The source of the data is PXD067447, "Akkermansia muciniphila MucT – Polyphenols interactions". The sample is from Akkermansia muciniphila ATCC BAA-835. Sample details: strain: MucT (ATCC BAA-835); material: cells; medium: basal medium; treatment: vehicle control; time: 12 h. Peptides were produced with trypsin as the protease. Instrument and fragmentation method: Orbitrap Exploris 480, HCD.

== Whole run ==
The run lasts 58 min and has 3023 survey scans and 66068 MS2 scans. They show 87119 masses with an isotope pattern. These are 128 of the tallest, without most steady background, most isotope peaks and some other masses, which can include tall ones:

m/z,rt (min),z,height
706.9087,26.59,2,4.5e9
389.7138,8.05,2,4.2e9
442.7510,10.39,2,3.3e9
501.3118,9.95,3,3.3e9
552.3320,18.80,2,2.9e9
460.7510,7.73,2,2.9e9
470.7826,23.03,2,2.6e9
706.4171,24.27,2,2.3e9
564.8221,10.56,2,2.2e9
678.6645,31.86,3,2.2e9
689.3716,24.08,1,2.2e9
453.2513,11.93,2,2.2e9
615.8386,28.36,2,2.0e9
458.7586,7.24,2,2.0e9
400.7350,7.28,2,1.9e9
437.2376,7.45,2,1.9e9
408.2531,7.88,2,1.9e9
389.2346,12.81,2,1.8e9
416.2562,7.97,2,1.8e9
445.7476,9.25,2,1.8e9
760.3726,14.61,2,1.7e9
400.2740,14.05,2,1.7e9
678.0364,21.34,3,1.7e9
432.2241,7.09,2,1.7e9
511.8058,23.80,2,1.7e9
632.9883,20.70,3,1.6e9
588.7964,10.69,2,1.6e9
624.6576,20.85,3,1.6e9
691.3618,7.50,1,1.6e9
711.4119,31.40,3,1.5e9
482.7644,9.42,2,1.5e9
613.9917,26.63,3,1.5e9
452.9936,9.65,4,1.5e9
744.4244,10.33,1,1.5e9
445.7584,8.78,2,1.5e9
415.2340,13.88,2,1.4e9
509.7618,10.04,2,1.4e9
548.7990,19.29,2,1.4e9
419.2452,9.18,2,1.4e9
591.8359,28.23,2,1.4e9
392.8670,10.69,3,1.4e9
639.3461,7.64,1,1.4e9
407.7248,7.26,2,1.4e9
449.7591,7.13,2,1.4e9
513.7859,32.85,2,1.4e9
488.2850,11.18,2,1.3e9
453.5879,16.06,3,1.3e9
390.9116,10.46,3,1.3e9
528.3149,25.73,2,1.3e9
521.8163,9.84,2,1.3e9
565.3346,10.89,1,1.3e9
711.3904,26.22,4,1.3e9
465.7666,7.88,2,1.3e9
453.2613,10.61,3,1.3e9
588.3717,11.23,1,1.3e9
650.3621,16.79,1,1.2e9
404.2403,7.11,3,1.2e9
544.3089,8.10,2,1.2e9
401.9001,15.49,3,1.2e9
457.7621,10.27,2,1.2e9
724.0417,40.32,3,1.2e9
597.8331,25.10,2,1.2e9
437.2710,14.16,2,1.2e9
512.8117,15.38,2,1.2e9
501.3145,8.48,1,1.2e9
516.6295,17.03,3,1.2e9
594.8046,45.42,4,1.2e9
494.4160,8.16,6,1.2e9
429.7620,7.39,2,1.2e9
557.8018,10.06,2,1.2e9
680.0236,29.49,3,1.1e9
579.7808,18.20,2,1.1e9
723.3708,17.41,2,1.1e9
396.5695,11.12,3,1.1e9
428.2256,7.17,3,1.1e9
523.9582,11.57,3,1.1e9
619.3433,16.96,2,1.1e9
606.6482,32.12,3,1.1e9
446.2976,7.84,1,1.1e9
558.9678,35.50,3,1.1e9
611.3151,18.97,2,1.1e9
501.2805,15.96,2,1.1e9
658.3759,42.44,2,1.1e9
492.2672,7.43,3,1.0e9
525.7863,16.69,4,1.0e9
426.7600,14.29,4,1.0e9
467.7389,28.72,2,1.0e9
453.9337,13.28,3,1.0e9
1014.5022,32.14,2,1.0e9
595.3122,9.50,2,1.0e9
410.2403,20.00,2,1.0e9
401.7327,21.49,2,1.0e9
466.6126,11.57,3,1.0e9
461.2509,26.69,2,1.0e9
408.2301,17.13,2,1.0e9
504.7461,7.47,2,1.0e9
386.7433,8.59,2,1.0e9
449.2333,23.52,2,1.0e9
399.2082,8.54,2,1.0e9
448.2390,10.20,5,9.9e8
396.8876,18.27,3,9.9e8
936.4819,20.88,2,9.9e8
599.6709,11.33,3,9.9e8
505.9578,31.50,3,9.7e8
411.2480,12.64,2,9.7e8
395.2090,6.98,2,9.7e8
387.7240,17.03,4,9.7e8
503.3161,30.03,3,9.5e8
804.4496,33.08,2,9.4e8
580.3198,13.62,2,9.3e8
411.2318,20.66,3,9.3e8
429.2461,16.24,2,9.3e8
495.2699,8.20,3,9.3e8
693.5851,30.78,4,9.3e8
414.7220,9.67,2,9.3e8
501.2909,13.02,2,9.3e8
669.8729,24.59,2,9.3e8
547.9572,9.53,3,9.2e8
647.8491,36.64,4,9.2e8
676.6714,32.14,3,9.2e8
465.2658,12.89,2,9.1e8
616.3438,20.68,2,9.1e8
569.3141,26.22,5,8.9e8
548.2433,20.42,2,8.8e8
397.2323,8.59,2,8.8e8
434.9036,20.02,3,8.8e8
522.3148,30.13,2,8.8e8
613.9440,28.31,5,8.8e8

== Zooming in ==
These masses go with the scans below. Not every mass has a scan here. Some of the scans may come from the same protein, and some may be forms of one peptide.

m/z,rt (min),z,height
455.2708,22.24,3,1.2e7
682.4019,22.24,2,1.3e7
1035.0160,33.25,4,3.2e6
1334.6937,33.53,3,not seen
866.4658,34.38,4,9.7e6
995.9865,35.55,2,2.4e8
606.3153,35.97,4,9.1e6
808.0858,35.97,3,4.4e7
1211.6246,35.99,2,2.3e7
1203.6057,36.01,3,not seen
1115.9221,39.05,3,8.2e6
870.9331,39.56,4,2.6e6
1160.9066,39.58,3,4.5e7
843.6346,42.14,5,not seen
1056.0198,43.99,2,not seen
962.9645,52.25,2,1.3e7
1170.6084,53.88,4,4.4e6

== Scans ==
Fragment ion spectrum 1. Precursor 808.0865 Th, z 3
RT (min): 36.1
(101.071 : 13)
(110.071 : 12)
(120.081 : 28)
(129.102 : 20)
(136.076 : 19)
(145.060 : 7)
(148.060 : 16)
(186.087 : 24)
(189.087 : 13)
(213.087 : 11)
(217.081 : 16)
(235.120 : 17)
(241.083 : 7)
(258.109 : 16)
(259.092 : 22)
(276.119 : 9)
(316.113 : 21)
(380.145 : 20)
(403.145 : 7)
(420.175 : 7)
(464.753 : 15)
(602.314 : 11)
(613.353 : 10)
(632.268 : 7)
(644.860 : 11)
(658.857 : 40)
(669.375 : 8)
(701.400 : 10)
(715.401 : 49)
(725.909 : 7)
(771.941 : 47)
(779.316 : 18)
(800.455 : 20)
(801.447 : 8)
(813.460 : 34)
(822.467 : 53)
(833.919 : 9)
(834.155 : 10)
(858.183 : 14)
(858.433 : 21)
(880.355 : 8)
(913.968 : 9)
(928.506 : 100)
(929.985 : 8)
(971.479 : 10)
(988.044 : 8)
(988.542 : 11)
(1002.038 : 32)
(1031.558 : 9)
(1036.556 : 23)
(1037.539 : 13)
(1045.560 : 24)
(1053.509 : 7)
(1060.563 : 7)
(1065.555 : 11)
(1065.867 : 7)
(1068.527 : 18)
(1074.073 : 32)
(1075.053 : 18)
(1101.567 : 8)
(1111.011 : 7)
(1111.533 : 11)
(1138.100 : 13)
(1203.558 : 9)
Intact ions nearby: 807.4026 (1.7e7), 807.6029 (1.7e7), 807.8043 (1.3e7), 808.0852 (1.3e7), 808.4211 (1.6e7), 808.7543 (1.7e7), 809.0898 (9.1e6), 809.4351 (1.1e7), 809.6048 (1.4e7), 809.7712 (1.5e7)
Proposed peptides:
1. RRGKDISDQFLILTPDFSGQE	0.99
From: Prepilin-type N-terminal cleavage/methylation domain-containing protein (Amuc_0394, B2UNC1)
Assigned peaks:
101.071 → imm(Q)
120.081 → imm(F)
145.060 → int SG
148.060 → y1
186.087 → int GQ
213.087 → int PD
258.109 → y2-H2O
259.092 → y2-NH3
276.119 → y2
316.113 → y3-NH3
403.145 → y4-NH3
420.175 → y4
464.753 → b8²⁺
602.314 → b10²⁺
613.353 → b5
632.268 → int PDFSGQ
658.857 → b11²⁺
715.401 → b12²⁺
771.941 → b13²⁺
779.316 → y7
813.460 → b7
822.467 → b14²⁺
928.506 → b8
1002.038 → b17²⁺
1036.556 → b18-H2O²⁺
1045.560 → b18²⁺
1065.555 → b19-NH3²⁺
1074.073 → b19²⁺
1138.100 → b20²⁺

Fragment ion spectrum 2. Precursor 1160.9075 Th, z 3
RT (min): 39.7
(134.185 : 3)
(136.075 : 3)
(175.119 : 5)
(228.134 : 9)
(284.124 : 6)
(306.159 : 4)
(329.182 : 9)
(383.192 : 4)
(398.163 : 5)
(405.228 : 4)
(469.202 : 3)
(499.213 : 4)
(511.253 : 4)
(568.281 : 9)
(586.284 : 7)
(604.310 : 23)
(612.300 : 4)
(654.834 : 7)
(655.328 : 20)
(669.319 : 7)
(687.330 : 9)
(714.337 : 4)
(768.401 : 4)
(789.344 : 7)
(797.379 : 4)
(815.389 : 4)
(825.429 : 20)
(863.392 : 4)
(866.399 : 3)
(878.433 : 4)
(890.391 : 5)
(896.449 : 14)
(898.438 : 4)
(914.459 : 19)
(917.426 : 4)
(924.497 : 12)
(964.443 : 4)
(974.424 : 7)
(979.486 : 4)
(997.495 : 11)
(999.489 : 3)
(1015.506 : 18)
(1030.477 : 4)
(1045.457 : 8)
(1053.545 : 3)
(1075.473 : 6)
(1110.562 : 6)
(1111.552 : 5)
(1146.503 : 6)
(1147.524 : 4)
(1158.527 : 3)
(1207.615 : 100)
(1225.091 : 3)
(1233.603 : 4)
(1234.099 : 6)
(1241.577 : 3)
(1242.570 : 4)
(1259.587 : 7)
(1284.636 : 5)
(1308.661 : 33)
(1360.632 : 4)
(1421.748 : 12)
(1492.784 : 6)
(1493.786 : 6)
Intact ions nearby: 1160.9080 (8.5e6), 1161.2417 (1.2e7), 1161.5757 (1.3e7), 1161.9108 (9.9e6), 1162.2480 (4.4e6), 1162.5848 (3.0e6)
Proposed peptides:
1. VQTPSGGSTVTPNGEIYDGQALTPGEVGISYVMR	0.99
From: Prepilin-type N-terminal cleavage/methylation domain-containing protein (Amuc_0394, B2UNC1)
Assigned peaks:
136.075 → imm(Y)
175.119 → y1
228.134 → b2
284.124 → int PGE
306.159 → y2
329.182 → b3
383.192 → int PGEV
405.228 → y3
511.253 → int PNGEI
604.310 → y11²⁺
654.834 → y12²⁺
655.328 → y5
714.337 → b8
768.401 → y6
797.379 → b9-H2O
815.389 → b9
825.429 → y7
896.449 → b10-H2O
914.459 → b10
924.497 → y8
997.495 → b11-H2O
1015.506 → b11
1053.545 → y9
1110.562 → y10
1207.615 → y11
1225.091 → y23-NH3²⁺
1233.603 → y23²⁺
1234.099 → y23²⁺ M+1
1308.661 → y12
1421.748 → y13
1492.784 → y14
1493.786 → y14 M+1

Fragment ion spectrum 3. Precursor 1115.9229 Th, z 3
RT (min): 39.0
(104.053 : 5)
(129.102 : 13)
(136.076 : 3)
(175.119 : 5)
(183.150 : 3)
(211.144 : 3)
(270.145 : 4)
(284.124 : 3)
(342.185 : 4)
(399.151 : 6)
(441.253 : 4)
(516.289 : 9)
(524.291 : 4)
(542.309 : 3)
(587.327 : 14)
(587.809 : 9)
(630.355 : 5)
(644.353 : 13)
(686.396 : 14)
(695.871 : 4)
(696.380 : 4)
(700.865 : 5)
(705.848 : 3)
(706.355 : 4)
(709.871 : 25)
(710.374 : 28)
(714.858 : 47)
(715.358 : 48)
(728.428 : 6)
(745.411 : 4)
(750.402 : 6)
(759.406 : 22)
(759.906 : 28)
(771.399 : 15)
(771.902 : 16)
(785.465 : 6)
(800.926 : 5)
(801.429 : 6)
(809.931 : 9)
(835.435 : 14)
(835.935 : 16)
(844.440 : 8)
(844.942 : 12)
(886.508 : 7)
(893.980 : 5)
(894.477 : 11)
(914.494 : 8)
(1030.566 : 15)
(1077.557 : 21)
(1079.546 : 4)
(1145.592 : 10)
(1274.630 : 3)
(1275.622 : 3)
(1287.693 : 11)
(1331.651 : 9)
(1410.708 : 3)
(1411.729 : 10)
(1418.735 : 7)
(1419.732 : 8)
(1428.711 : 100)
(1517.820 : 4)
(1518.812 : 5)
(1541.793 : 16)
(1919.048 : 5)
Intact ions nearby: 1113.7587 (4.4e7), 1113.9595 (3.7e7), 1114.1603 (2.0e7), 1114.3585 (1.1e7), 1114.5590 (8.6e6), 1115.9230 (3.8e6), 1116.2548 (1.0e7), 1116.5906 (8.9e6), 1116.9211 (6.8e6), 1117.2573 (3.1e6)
Proposed peptides:
1. KVGIGSSVGEYPLMVTSVLPGEDGSTVVAGNAVR	0.99
From: Prepilin-type N-terminal cleavage/methylation domain-containing protein (Amuc_0394, B2UNC1)
Assigned peaks:
104.053 → imm(M)
136.076 → imm(Y)
175.119 → y1
211.144 → b2-NH3
284.124 → int PGE
342.185 → int PLM
399.151 → int PGED
441.253 → int PLMV
516.289 → y5
587.327 → y6
587.809 → b12²⁺
644.353 → b13²⁺
686.396 → y7
700.865 → b14-H2O²⁺
705.848 → y15-H2O²⁺
706.355 → y15-H2O²⁺ M+1
709.871 → b14²⁺
710.374 → b14²⁺ M+1
714.858 → y15²⁺
715.358 → y15²⁺ M+1
728.428 → b8
750.402 → b15-H2O²⁺
759.406 → b15²⁺
759.906 → b15²⁺ M+1
771.399 → y16²⁺
771.902 → y16²⁺ M+1
800.926 → b16-H2O²⁺
801.429 → b16-H2O²⁺ M+1
809.931 → b16²⁺
844.440 → b17-H2O²⁺
844.942 → b17-H2O²⁺ M+1
886.508 → y9
893.980 → b18-H2O²⁺
894.477 → b18-H2O²⁺ M+1
914.494 → b10
1030.566 → y11
1077.557 → b11
1145.592 → y12
1274.630 → y13
1275.622 → y13 M+1
1287.693 → b13
1331.651 → y14
1410.708 → y15-H2O
1418.735 → b14
1419.732 → b14 M+1
1428.711 → y15
1541.793 → y16

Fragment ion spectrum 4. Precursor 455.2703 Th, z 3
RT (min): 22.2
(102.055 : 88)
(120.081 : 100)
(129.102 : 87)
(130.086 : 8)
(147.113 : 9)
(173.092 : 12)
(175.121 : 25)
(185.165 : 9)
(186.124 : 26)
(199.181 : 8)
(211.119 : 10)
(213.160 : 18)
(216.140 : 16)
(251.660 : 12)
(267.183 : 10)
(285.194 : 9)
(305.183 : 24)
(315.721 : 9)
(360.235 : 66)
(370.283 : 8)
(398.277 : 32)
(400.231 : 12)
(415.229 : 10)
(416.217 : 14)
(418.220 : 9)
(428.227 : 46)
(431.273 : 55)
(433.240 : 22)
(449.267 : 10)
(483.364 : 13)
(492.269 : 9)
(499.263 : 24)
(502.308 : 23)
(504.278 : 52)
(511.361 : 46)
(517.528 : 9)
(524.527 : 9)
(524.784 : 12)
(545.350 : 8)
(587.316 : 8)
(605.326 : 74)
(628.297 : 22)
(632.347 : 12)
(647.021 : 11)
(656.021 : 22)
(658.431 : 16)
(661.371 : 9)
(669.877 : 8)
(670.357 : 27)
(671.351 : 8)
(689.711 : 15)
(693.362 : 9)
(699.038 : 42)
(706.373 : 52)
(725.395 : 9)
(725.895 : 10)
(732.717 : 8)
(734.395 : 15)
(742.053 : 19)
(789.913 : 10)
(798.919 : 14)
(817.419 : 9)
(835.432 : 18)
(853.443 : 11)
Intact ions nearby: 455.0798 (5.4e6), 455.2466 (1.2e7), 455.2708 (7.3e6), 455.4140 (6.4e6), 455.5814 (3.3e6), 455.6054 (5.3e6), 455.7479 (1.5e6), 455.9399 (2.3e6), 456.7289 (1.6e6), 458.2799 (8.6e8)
Proposed peptides:
1. GKVLIFTTAQSAK	0.99
From: Prepilin-type N-terminal cleavage/methylation domain-containing protein (Amuc_0394, B2UNC1)
Assigned peaks:
120.081 → imm(F)
129.102 → y1-H2O
130.086 → y1-NH3
147.113 → y1
186.124 → b2
267.183 → b3-H2O
285.194 → b3
305.183 → y3
370.283 → a4
398.277 → b4
415.229 → y4-H2O
416.217 → y4-NH3
418.220 → y8-H2O²⁺
433.240 → y4
449.267 → parent-H2O³⁺
483.364 → a5
504.278 → y5
511.361 → b5
587.316 → y6-H2O
605.326 → y6
658.431 → b6
706.373 → y7
835.432 → y8-H2O
853.443 → y8

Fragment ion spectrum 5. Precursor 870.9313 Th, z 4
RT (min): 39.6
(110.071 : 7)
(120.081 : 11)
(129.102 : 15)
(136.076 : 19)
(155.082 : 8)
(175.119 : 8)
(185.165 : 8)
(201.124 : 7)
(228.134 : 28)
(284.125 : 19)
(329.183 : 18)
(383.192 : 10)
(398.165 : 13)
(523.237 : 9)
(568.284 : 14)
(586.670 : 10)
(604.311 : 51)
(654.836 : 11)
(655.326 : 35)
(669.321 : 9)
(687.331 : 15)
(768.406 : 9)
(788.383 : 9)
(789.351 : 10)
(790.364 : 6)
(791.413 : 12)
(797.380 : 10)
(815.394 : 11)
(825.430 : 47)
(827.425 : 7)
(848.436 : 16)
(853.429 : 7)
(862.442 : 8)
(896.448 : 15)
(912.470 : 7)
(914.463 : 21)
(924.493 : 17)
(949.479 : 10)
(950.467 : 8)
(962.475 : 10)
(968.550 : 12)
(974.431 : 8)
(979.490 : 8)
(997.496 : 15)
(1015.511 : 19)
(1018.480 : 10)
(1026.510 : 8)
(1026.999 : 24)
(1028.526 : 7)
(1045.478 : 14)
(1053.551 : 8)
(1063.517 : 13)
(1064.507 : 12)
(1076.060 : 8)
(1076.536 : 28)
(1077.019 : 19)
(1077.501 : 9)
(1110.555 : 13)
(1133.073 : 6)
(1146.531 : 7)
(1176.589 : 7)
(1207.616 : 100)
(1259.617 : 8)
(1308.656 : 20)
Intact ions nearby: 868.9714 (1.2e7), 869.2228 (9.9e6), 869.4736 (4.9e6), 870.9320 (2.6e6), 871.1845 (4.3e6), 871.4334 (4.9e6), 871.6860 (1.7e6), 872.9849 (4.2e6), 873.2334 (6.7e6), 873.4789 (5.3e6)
Same neutral mass as scan 2, in a different charge state and at about the same time. Recurring here: that scan's y7, y8, y9, y10, y11, y11²⁺, y12 and y12²⁺.
Proposed peptides:
1. VQTPSGGSTVTPNGEIYDGQALTPGEVGISYVMR	0.90
From: Prepilin-type N-terminal cleavage/methylation domain-containing protein (Amuc_0394, B2UNC1)
Assigned peaks:
136.076 → imm(Y)
155.082 → int PG
175.119 → y1
201.124 → int TV
228.134 → b2
284.125 → int PGE
329.183 → b3
383.192 → int PGEV
398.165 → int PNGE
568.284 → y4
604.311 → y11²⁺
654.836 → y12²⁺
655.326 → y5
768.406 → y6
797.380 → b9-H2O
815.394 → b9
825.430 → y7
896.448 → b10-H2O
914.463 → b10
924.493 → y8
997.496 → b11-H2O
1015.511 → b11
1026.510 → y19-NH3²⁺
1053.551 → y9
1110.555 → y10
1207.616 → y11
1308.656 → y12
Likely also present: GSDSLVEALRMDSSVNTGGDMLLSR (3+), giving y7 791.413, y8 848.436, y9 949.479, y10 1063.517

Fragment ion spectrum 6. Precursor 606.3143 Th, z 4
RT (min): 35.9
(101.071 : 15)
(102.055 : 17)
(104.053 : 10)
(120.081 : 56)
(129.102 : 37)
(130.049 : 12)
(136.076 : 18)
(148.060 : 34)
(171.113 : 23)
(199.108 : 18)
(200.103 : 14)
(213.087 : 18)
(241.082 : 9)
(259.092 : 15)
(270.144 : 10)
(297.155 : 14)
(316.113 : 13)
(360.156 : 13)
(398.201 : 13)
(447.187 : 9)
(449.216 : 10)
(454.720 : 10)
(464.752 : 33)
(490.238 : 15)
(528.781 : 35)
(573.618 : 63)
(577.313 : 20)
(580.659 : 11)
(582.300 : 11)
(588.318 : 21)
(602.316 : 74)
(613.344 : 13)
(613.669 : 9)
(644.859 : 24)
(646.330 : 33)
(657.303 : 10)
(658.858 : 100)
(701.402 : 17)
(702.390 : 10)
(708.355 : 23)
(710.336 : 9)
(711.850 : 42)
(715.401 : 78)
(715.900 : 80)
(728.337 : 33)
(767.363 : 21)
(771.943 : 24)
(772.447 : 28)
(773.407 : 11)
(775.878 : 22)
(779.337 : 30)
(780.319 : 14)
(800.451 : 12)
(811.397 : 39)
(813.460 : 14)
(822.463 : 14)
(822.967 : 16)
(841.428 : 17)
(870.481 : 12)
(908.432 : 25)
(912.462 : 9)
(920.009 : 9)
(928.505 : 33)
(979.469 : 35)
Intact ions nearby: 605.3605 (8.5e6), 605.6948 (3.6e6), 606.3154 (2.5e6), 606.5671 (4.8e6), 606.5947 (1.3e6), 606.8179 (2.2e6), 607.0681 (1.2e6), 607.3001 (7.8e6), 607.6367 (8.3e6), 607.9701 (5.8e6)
The same neutral mass as scan 1, in a different charge state and at about the same time. The peaks in common include scan 1's b8, b8²⁺, b10²⁺, b11²⁺, b12²⁺, b13²⁺, b14²⁺ and y1.
Proposed peptides:
1. RRGKDISDQFLILTPDFSGQE	0.99
From: Prepilin-type N-terminal cleavage/methylation domain-containing protein (Amuc_0394, B2UNC1)
Assigned peaks:
101.071 → imm(Q)
102.055 → imm(E)
120.081 → imm(F)
130.049 → y1-H2O
148.060 → y1
259.092 → y2-NH3
316.113 → y3-NH3
360.156 → int PDF
447.187 → int PDFS
464.752 → b8²⁺
528.781 → b9²⁺
602.316 → b10²⁺
658.858 → b11²⁺
715.401 → b12²⁺
715.900 → b12²⁺ M+1
771.943 → b13²⁺
772.447 → b13²⁺ M+1
822.463 → b14²⁺
822.967 → b14²⁺ M+1
928.505 → b8
Likely also present: TPAQMGAALAEAMKNKGM (3+), giving b2 199.108, b3 270.144, b4 398.201, y4 449.216, y5 577.313, b7 657.303, y6 708.355, b8 728.337, b9 841.428, y8 908.432, b10 912.462, y9 979.469

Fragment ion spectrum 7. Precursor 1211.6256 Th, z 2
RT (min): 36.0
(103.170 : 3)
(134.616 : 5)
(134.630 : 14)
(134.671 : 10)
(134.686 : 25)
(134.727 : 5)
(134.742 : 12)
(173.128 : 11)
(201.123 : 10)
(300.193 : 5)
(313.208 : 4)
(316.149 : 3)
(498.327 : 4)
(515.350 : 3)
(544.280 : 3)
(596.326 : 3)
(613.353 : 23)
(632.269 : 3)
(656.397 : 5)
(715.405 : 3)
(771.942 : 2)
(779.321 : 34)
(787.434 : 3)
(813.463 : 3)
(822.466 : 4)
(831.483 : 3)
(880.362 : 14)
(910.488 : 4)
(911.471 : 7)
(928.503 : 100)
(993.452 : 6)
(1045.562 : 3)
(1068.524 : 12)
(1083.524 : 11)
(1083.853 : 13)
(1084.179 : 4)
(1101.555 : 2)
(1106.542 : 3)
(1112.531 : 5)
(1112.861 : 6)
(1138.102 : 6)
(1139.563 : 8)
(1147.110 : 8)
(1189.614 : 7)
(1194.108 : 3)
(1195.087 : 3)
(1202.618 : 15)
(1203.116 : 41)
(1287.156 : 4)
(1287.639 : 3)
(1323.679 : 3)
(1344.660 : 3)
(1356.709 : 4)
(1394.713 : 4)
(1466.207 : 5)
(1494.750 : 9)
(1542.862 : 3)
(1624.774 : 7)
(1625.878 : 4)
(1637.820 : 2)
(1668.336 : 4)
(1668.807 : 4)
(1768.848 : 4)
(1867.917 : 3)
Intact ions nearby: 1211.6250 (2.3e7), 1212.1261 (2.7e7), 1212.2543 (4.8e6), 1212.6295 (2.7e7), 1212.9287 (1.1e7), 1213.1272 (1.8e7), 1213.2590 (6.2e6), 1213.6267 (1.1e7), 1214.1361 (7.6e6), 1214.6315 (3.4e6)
The same neutral mass as scan 1, at another charge and at about the same time. Shared peaks include scan 1's b7, b8, b12²⁺, b13²⁺, b14²⁺, b18²⁺, b20²⁺ and y7.
Proposed peptides:
1. RRGKDISDQFLILTPDFSGQE	0.99
From: Prepilin-type N-terminal cleavage/methylation domain-containing protein (Amuc_0394, B2UNC1)
Assigned peaks:
173.128 → int IS-CO
201.123 → int IS
313.208 → b2
498.327 → b4
596.326 → b5-NH3
613.353 → b5
632.269 → int PDFSGQ
715.405 → b12²⁺
771.942 → b13²⁺
779.321 → y7
813.463 → b7
822.466 → b14²⁺
880.362 → y8
910.488 → b8-H2O
911.471 → b8-NH3
928.503 → b8
993.452 → y9
1045.562 → b18²⁺
1106.542 → y10
1138.102 → b20²⁺
1202.618 → parent-H2O²⁺
1203.116 → parent-NH3²⁺
1494.750 → y13
1542.862 → b13
Likely also present: TDVLKVMNEAIAAPAQMSPNAPR (2+), giving b3 316.149, b6 656.397, b7 787.434, y10 1068.524, b10 1101.555, y11 1139.563, y13 1323.679, y17 1768.848, y18 1867.917

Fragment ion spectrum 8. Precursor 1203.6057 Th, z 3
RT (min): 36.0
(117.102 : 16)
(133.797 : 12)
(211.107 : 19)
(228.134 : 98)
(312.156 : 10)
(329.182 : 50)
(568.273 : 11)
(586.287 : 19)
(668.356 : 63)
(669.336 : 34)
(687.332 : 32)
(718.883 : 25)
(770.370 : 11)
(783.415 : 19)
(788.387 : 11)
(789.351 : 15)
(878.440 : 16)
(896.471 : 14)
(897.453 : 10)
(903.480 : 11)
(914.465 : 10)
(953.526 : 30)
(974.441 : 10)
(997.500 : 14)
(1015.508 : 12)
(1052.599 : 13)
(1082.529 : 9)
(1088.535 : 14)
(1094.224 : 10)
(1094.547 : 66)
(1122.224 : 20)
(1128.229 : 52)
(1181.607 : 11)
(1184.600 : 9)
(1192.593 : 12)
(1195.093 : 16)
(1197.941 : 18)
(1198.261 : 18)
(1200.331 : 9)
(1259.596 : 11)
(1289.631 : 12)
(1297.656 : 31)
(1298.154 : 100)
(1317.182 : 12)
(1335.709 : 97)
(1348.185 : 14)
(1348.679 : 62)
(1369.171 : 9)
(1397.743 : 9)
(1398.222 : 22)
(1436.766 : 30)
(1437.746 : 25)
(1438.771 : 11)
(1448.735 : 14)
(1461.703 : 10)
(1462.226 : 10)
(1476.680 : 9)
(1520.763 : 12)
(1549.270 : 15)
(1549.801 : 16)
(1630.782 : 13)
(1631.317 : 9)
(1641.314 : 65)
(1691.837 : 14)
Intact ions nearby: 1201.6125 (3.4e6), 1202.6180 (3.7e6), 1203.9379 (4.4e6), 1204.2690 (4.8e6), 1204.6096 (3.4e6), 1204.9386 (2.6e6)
Against scan 2, the neutral mass is about 128.09 Da heavier. Recurring here: scan 2's b2, b3, b10 and b11. Shifted by that mass, divided by the ion's charge: that scan's y5 to 783.415 (y6 here), y7 to 953.526 (y8 here), y8 to 1052.599 (y9 here), y11 to 1335.709 (y12 here), y11²⁺ to 668.356 (y12²⁺ here).
Proposed peptides:
1. VQTPSGGSTVTPNGEIYDGQALTPGEVGISYVMRK	0.90
From: Prepilin-type N-terminal cleavage/methylation domain-containing protein (Amuc_0394, B2UNC1)
Assigned peaks:
211.107 → b2-NH3
228.134 → b2
312.156 → b3-NH3
329.182 → b3
668.356 → y12²⁺
718.883 → y13²⁺
783.415 → y6
903.480 → y17²⁺
914.465 → b10
953.526 → y8
997.500 → b11-H2O
1015.508 → b11
1052.599 → y9
1094.547 → b12-H2O
1197.941 → parent-NH3³⁺
1297.656 → y24²⁺
1335.709 → y12
1348.185 → y25²⁺
1436.766 → y13

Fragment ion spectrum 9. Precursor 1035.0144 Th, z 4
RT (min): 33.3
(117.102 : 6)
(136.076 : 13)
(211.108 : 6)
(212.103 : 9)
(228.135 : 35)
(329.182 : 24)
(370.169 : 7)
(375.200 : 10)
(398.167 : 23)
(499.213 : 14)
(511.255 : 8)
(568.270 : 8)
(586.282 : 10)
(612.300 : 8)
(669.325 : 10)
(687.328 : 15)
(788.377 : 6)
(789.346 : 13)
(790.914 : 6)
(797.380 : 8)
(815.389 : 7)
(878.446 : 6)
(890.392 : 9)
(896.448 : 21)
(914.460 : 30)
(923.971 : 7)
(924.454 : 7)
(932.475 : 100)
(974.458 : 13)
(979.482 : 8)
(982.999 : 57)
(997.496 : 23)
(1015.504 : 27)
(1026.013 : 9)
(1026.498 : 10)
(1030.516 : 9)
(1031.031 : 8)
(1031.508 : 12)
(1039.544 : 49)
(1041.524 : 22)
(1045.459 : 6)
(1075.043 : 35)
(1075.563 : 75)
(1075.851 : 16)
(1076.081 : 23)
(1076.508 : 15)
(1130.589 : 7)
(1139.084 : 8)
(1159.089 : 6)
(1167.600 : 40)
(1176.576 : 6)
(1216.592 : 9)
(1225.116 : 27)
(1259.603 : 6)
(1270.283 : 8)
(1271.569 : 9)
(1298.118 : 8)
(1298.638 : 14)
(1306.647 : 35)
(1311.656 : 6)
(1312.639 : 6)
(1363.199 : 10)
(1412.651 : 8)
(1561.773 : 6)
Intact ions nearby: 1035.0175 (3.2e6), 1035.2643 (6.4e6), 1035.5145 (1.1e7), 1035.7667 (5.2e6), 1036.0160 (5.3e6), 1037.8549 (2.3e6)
Relative to scan 8, this peptide measures about 528.23 Da heavier. The peaks in common include scan 8's b2, b3, b10 and b11. Shifted by that mass, divided by the ion's charge: that scan's y6 to 1311.656 (y11 here), y12²⁺ to 932.475 (y17²⁺ here), y13²⁺ to 982.999 (y18²⁺ here), y17²⁺ to 1167.600 (y22²⁺ here), y24²⁺ to 1561.773 (y29²⁺ here).
Proposed peptides:
1. VQTPSGGSTVTPNGEIYDGQALTPGEVGISYVMRKGDNNK	0.90
From: Prepilin-type N-terminal cleavage/methylation domain-containing protein (Amuc_0394, B2UNC1)
Assigned peaks:
136.076 → imm(Y)
211.108 → b2-NH3
212.103 → int PN
228.135 → b2
329.182 → b3
375.200 → y3
398.167 → int PNGE
511.255 → int PNGEI
790.914 → y14²⁺
797.380 → b9-H2O
815.389 → b9
896.448 → b10-H2O
914.460 → b10
923.971 → y17-NH3²⁺
932.475 → y17²⁺
982.999 → y18²⁺
997.496 → b11-H2O
1015.504 → b11
1030.516 → parent-H2O⁴⁺
1031.031 → y19-NH3²⁺
1039.544 → y19²⁺
1041.524 → y29³⁺
1075.043 → y20²⁺
1130.589 → y21-NH3²⁺
1139.084 → y21²⁺
1159.089 → y22-NH3²⁺
1167.600 → y22²⁺
1216.592 → b36³⁺
1225.116 → y23²⁺
1270.283 → y37³⁺
1298.118 → y24-NH3²⁺
1306.647 → y24²⁺
1311.656 → y11
1363.199 → y25²⁺
1412.651 → b15
1561.773 → y29²⁺

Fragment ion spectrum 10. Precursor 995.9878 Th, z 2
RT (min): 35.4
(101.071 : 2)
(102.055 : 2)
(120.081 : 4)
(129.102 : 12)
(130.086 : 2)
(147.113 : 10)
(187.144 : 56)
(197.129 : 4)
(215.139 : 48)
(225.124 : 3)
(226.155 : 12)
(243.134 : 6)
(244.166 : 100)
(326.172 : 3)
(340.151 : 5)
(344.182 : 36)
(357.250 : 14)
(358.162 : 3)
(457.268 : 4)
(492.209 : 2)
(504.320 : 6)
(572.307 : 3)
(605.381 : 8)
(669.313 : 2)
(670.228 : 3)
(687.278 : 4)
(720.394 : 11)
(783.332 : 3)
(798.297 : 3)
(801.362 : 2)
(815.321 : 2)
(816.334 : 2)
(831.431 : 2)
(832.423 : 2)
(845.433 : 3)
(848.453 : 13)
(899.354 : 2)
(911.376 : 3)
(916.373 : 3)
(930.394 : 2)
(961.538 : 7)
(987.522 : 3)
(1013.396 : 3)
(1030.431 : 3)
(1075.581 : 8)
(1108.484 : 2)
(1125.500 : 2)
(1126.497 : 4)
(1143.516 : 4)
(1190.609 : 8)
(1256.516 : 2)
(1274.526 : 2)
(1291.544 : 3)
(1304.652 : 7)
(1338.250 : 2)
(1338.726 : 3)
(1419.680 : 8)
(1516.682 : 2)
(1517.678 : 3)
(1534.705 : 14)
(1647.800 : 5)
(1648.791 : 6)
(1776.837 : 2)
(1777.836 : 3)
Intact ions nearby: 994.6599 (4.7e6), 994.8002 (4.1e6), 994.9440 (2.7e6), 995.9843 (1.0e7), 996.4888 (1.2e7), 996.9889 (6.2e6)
Proposed peptides:
1. TLELDDNDNLQDTFIPK	0.99
From: Prepilin-type N-terminal cleavage/methylation domain-containing protein (Amuc_0394, B2UNC1)
Assigned peaks:
101.071 → imm(Q)
102.055 → imm(E)
120.081 → imm(F)
129.102 → y1-H2O
130.086 → y1-NH3
147.113 → y1
187.144 → a2
197.129 → b2-H2O
215.139 → b2
225.124 → int LE-H2O
226.155 → y2-H2O
243.134 → int LE
244.166 → y2
326.172 → b3-H2O
340.151 → int ELD-H2O
344.182 → b3
357.250 → y3
358.162 → int ELD
457.268 → b4
492.209 → int QDTF
504.320 → y4
669.313 → b6-H2O
720.394 → y6
801.362 → b7
831.431 → y7-NH3
848.453 → y7
961.538 → y8
1030.431 → b9
1075.581 → y9
1125.500 → b10-H2O
1126.497 → b10-NH3
1143.516 → b10
1190.609 → y10
1304.652 → y11
1419.680 → y12
1516.682 → y13-H2O
1517.678 → y13-NH3
1534.705 → y13
1647.800 → y14
1648.791 → y14 M+1
1776.837 → y15
1777.836 → y15 M+1

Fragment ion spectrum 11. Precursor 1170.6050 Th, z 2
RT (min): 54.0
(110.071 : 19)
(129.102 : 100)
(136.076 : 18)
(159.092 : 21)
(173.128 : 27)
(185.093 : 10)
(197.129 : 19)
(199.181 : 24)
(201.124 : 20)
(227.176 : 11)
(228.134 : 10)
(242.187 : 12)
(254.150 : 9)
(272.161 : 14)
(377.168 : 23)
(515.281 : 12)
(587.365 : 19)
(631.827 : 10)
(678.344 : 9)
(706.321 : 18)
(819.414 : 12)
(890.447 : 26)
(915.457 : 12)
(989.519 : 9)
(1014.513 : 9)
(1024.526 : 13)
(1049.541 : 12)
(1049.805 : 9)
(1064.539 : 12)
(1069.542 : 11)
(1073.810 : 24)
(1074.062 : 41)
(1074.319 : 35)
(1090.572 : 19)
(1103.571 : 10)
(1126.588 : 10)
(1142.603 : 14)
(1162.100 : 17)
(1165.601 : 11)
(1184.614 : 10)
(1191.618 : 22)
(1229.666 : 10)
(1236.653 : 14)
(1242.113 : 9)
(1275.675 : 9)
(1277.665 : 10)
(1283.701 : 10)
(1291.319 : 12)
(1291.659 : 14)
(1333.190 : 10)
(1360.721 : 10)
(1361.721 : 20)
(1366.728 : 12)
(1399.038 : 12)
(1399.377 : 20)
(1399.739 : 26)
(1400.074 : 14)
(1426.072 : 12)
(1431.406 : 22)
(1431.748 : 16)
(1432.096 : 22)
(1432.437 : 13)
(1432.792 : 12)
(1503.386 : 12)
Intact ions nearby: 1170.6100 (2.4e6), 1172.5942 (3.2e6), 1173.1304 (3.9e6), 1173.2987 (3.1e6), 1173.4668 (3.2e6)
Proposed peptides: not identified

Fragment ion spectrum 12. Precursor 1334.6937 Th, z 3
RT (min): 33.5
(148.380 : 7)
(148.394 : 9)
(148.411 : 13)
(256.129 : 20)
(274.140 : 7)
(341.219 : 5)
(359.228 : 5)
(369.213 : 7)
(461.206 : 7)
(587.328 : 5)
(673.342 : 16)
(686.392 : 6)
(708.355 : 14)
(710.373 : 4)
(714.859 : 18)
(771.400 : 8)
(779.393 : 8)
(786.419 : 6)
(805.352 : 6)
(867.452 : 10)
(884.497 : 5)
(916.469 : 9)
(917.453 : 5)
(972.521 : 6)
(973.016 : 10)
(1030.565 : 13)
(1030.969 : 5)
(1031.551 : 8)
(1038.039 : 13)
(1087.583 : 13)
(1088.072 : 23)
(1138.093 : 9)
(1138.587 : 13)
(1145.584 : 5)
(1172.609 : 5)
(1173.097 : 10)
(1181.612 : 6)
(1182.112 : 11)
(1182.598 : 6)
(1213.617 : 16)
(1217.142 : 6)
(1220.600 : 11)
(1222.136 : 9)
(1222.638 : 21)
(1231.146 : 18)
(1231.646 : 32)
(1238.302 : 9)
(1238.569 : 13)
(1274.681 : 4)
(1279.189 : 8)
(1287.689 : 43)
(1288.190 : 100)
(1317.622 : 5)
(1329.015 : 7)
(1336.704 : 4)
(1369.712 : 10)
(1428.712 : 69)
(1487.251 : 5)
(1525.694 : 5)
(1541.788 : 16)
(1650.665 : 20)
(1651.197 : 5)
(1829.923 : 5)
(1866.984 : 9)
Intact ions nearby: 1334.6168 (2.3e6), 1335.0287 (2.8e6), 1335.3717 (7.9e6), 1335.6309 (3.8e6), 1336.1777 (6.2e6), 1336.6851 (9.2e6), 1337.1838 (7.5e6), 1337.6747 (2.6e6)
Relative to scan 3, this peptide measures about 656.31 Da heavier. Shared peaks include scan 3's y6, y7, y11, y12, y15, y15²⁺, y16 and y16²⁺. Shifted by that mass, divided by the ion's charge: scan 3's b13²⁺ to 972.521 (b19²⁺ here), b14²⁺ to 1038.039 (b20²⁺ here), b16²⁺ to 1138.093 (b22²⁺ here).
Proposed peptides:
1. KGDNNKKVGIGSSVGEYPLMVTSVLPGEDGSTVVAGNAVR	0.90
From: Prepilin-type N-terminal cleavage/methylation domain-containing protein (Amuc_0394, B2UNC1)
Assigned peaks:
256.129 → int SSV-H2O
274.140 → int SSV
587.328 → y6
686.392 → y7
714.859 → y15²⁺
771.400 → y16²⁺
867.452 → b17²⁺
884.497 → b8
972.521 → b19²⁺
973.016 → b19²⁺ M+1
1030.565 → y11
1038.039 → b20²⁺
1138.093 → b22²⁺
1138.587 → b22²⁺ M+1
1145.584 → y12
1172.609 → b23-H2O²⁺
1173.097 → b23-NH3²⁺
1181.612 → b23²⁺
1182.112 → b23²⁺ M+1
1222.136 → b24-H2O²⁺
1222.638 → b24-NH3²⁺
1231.146 → b24²⁺
1231.646 → b24²⁺ M+1
1287.689 → b25²⁺
1288.190 → b25²⁺ M+1
1329.015 → parent-NH3³⁺
1428.712 → y15
1541.788 → y16

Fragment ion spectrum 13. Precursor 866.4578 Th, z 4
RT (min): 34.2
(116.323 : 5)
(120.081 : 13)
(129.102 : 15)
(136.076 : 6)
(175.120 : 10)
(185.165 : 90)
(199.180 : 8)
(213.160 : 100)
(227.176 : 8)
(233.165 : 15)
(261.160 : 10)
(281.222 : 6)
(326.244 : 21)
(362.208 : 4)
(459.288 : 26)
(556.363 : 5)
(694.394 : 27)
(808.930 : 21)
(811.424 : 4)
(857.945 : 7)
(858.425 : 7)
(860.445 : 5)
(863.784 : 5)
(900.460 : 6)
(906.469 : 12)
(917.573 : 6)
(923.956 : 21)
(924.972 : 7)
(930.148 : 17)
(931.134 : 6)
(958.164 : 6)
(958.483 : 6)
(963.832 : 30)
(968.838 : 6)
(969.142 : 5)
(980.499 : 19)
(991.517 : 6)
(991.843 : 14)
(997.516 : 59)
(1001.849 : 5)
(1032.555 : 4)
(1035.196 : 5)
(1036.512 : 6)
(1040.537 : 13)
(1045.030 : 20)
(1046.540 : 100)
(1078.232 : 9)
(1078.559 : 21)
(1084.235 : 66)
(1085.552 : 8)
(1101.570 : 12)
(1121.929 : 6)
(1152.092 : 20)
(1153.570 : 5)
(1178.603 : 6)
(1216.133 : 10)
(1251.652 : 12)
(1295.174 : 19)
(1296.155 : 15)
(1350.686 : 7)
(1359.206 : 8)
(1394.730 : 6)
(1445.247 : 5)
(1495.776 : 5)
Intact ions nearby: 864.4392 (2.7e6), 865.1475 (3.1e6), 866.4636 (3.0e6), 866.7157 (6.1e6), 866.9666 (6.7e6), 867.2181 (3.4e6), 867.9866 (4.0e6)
Proposed peptides:
1. VLIFTTAQSAKTLELDDNDNLQDTFIPKRR	0.90
From: Prepilin-type N-terminal cleavage/methylation domain-containing protein (Amuc_0394, B2UNC1)
Assigned peaks:
120.081 → imm(F)
175.120 → y1
185.165 → a2
199.180 → int LI-CO
213.160 → b2
227.176 → int LI
233.165 → int IF-CO
261.160 → int IF
326.244 → b3
362.208 → int IFT
459.288 → y7²⁺
556.363 → y4
694.394 → y11²⁺
808.930 → y13²⁺
857.945 → y14-NH3²⁺
863.784 → y22³⁺
906.469 → y23³⁺
917.573 → y7
923.956 → y15²⁺
930.148 → y24³⁺
963.832 → y25³⁺
980.499 → y16²⁺
997.516 → y26³⁺
1036.512 → y17-NH3²⁺
1045.030 → y17²⁺
1046.540 → y27³⁺
1084.235 → y28³⁺
1101.570 → y18²⁺
1121.929 → y29³⁺
1152.092 → b21²⁺
1216.133 → b22²⁺
1251.652 → y21²⁺
1295.174 → y22²⁺
1350.686 → y23-NH3²⁺
1359.206 → y23²⁺
1394.730 → y24²⁺
1445.247 → y25²⁺
1495.776 → y26²⁺

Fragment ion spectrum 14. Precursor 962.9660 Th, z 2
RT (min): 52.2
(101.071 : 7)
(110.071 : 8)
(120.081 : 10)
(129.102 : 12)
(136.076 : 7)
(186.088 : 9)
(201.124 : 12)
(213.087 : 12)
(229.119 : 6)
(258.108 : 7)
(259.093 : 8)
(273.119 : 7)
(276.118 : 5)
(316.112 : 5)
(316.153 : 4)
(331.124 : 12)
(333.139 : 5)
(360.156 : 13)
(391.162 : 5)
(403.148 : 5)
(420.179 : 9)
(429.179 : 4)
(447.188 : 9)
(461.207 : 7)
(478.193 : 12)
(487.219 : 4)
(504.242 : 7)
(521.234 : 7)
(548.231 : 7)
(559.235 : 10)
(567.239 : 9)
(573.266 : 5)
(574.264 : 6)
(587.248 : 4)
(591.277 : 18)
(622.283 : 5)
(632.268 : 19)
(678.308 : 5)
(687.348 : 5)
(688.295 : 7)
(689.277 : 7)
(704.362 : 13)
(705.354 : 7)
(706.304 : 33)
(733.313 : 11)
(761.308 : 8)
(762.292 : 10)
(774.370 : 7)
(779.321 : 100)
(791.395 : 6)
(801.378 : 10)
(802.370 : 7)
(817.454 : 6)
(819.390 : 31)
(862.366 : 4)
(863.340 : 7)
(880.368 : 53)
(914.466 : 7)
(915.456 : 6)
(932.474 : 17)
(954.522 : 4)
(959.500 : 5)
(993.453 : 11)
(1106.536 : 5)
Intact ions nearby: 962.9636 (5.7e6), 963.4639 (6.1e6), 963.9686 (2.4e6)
Relative to scan 7, this peptide measures about 497.32 Da lighter. Recurring here: scan 7's y7, y8, y9 and y10. Shifted by that mass: that scan's b7 to 316.153 (b3 here).
Proposed peptides:
1. DISDQFLILTPDFSGQE	0.99
From: Prepilin-type N-terminal cleavage/methylation domain-containing protein (Amuc_0394, B2UNC1)
Assigned peaks:
101.071 → imm(Q)
120.081 → imm(F)
186.088 → int GQ
201.124 → a2
213.087 → int PD
229.119 → b2
258.108 → y2-H2O
259.093 → y2-NH3
273.119 → int SGQ
276.118 → y2
316.112 → y3-NH3
316.153 → b3
331.124 → int SDQ
333.139 → y3
360.156 → int PDF
391.162 → int DQF
403.148 → y4-NH3
447.188 → int PDFS
478.193 → int SDQF
504.242 → int DQFL
559.235 → b5
567.239 → y5
632.268 → int PDFSGQ
678.308 → a6
688.295 → b6-H2O
689.277 → b6-NH3
706.304 → b6
761.308 → y7-H2O
762.292 → y7-NH3
779.321 → y7
791.395 → a7
801.378 → b7-H2O
802.370 → b7-NH3
819.390 → b7
862.366 → y8-H2O
863.340 → y8-NH3
880.368 → y8
914.466 → b8-H2O
932.474 → b8
993.453 → y9
1106.536 → y10

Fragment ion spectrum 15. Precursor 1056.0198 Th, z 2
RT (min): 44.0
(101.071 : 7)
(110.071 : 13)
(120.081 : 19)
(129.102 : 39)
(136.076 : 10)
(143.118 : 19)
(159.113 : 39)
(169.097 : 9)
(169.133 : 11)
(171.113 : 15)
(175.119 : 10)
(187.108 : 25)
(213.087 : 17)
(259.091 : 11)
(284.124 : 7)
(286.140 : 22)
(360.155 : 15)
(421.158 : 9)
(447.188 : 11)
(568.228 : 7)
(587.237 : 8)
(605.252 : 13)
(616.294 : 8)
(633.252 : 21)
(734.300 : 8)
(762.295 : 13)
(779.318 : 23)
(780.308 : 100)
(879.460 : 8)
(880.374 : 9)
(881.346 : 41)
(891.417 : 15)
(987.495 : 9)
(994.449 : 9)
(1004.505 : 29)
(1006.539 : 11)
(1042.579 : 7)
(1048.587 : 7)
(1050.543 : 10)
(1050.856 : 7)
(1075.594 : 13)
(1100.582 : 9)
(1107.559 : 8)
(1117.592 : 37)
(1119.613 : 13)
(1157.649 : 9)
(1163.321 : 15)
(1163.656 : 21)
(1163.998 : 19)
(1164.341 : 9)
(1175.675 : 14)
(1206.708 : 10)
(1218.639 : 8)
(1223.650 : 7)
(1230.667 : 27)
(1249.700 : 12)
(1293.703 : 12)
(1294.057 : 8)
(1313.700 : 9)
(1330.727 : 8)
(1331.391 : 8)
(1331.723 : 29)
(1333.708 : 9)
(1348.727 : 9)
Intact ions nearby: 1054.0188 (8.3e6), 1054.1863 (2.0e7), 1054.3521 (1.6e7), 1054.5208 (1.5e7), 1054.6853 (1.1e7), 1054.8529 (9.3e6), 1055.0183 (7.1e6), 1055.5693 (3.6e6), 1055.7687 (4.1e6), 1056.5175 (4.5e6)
Proposed peptides:
1. GKDISDQFLILTPDFSGQ(deam)E	0.85
2. something unlisted	0.15
From: Prepilin-type N-terminal cleavage/methylation domain-containing protein (Amuc_0394, B2UNC1)
Assigned peaks:
101.071 → imm(Q)
120.081 → imm(F)
169.097 → b2-NH3
259.091 → y2-H2O
284.124 → b3-NH3
360.155 → int PDF
421.158 → y4
447.188 → int PDFS
568.228 → y5
616.294 → b6
633.252 → int PDFSGQ(deam)
762.295 → y7-H2O
780.308 → y7
881.346 → y8
891.417 → b8
987.495 → b9-NH3
994.449 → y9
1004.505 → b9
1117.592 → b10
1230.667 → b11
1313.700 → b12-H2O
1331.723 → b12

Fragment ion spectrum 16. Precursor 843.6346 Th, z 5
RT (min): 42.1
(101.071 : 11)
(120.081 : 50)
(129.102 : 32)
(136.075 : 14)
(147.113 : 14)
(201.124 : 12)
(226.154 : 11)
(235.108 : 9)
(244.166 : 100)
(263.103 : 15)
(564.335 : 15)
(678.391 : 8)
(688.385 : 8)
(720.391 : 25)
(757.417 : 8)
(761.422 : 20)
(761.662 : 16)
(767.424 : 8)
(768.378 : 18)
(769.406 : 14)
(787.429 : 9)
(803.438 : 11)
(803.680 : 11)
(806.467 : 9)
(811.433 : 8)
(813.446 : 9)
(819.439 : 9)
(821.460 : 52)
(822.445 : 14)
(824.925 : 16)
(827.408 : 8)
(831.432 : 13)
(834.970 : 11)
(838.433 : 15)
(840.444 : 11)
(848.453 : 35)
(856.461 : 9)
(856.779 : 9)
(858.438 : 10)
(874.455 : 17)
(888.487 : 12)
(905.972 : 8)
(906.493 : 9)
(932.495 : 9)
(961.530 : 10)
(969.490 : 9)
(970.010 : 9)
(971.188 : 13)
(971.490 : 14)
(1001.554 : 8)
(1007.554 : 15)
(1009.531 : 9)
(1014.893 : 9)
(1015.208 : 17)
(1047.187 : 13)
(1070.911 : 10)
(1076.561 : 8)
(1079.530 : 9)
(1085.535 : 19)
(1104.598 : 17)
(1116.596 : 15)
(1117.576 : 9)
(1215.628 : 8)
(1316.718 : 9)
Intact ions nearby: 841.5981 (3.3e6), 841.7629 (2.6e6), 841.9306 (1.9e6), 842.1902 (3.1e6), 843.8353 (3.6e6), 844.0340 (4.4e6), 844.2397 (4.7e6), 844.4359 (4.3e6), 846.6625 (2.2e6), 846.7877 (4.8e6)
Against scan 10, this peptide measures about 2223.18 Da heavier. The peaks in common include that scan's y1, y2, y6, y7 and y8.
Proposed peptides:
1. FDPESFRGKVLIFTTAQSAKTLELDDNDNLQDTFIPK	0.90
From: Prepilin-type N-terminal cleavage/methylation domain-containing protein (Amuc_0394, B2UNC1)
Assigned peaks:
101.071 → imm(Q)
120.081 → imm(F)
129.102 → y1-H2O
147.113 → y1
226.154 → y2-H2O
235.108 → a2
244.166 → y2
263.103 → b2
720.391 → y6
813.446 → b22³⁺
819.439 → b14²⁺
831.432 → y7-NH3
848.453 → y7
856.461 → b23³⁺
932.495 → b25³⁺
961.530 → y8
1047.187 → b28³⁺

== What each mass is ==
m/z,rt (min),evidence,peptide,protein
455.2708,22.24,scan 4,GKVLIFTTAQSAK,Prepilin-type N-terminal cleavage/methylation domain-containing protein (B2UNC1)
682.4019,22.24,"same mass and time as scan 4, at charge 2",GKVLIFTTAQSAK,Prepilin-type N-terminal cleavage/methylation domain-containing protein (B2UNC1)
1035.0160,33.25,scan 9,VQTPSGGSTVTPNGEIYDGQALTPGEVGISYVMRKGDNNK,Prepilin-type N-terminal cleavage/methylation domain-containing protein (B2UNC1)
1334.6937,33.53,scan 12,KGDNNKKVGIGSSVGEYPLMVTSVLPGEDGSTVVAGNAVR,Prepilin-type N-terminal cleavage/methylation domain-containing protein (B2UNC1)
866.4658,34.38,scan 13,VLIFTTAQSAKTLELDDNDNLQDTFIPKRR,Prepilin-type N-terminal cleavage/methylation domain-containing protein (B2UNC1)
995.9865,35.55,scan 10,TLELDDNDNLQDTFIPK,Prepilin-type N-terminal cleavage/methylation domain-containing protein (B2UNC1)
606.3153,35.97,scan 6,RRGKDISDQFLILTPDFSGQE,Prepilin-type N-terminal cleavage/methylation domain-containing protein (B2UNC1)
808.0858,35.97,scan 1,RRGKDISDQFLILTPDFSGQE,Prepilin-type N-terminal cleavage/methylation domain-containing protein (B2UNC1)
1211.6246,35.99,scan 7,RRGKDISDQFLILTPDFSGQE,Prepilin-type N-terminal cleavage/methylation domain-containing protein (B2UNC1)
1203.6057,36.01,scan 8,VQTPSGGSTVTPNGEIYDGQALTPGEVGISYVMRK,Prepilin-type N-terminal cleavage/methylation domain-containing protein (B2UNC1)
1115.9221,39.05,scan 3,KVGIGSSVGEYPLMVTSVLPGEDGSTVVAGNAVR,Prepilin-type N-terminal cleavage/methylation domain-containing protein (B2UNC1)
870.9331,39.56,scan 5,VQTPSGGSTVTPNGEIYDGQALTPGEVGISYVMR,Prepilin-type N-terminal cleavage/methylation domain-containing protein (B2UNC1)
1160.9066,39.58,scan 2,VQTPSGGSTVTPNGEIYDGQALTPGEVGISYVMR,Prepilin-type N-terminal cleavage/methylation domain-containing protein (B2UNC1)
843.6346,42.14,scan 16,FDPESFRGKVLIFTTAQSAKTLELDDNDNLQDTFIPK,Prepilin-type N-terminal cleavage/methylation domain-containing protein (B2UNC1)
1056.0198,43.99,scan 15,GKDISDQFLILTPDFSGQ(deam)E,Prepilin-type N-terminal cleavage/methylation domain-containing protein (B2UNC1)
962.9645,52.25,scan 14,DISDQFLILTPDFSGQE,Prepilin-type N-terminal cleavage/methylation domain-containing protein (B2UNC1)
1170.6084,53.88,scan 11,unknown,-

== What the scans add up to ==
- Scans 1, 2, 3, 4, 5, 6, 7, 8, 9, 10, 12, 13, 14, 15 and 16: 12 peptides of Prepilin-type N-terminal cleavage/methylation domain-containing protein (Amuc_0394, B2UNC1). These scans cover residues 121-252 of its 252 residues.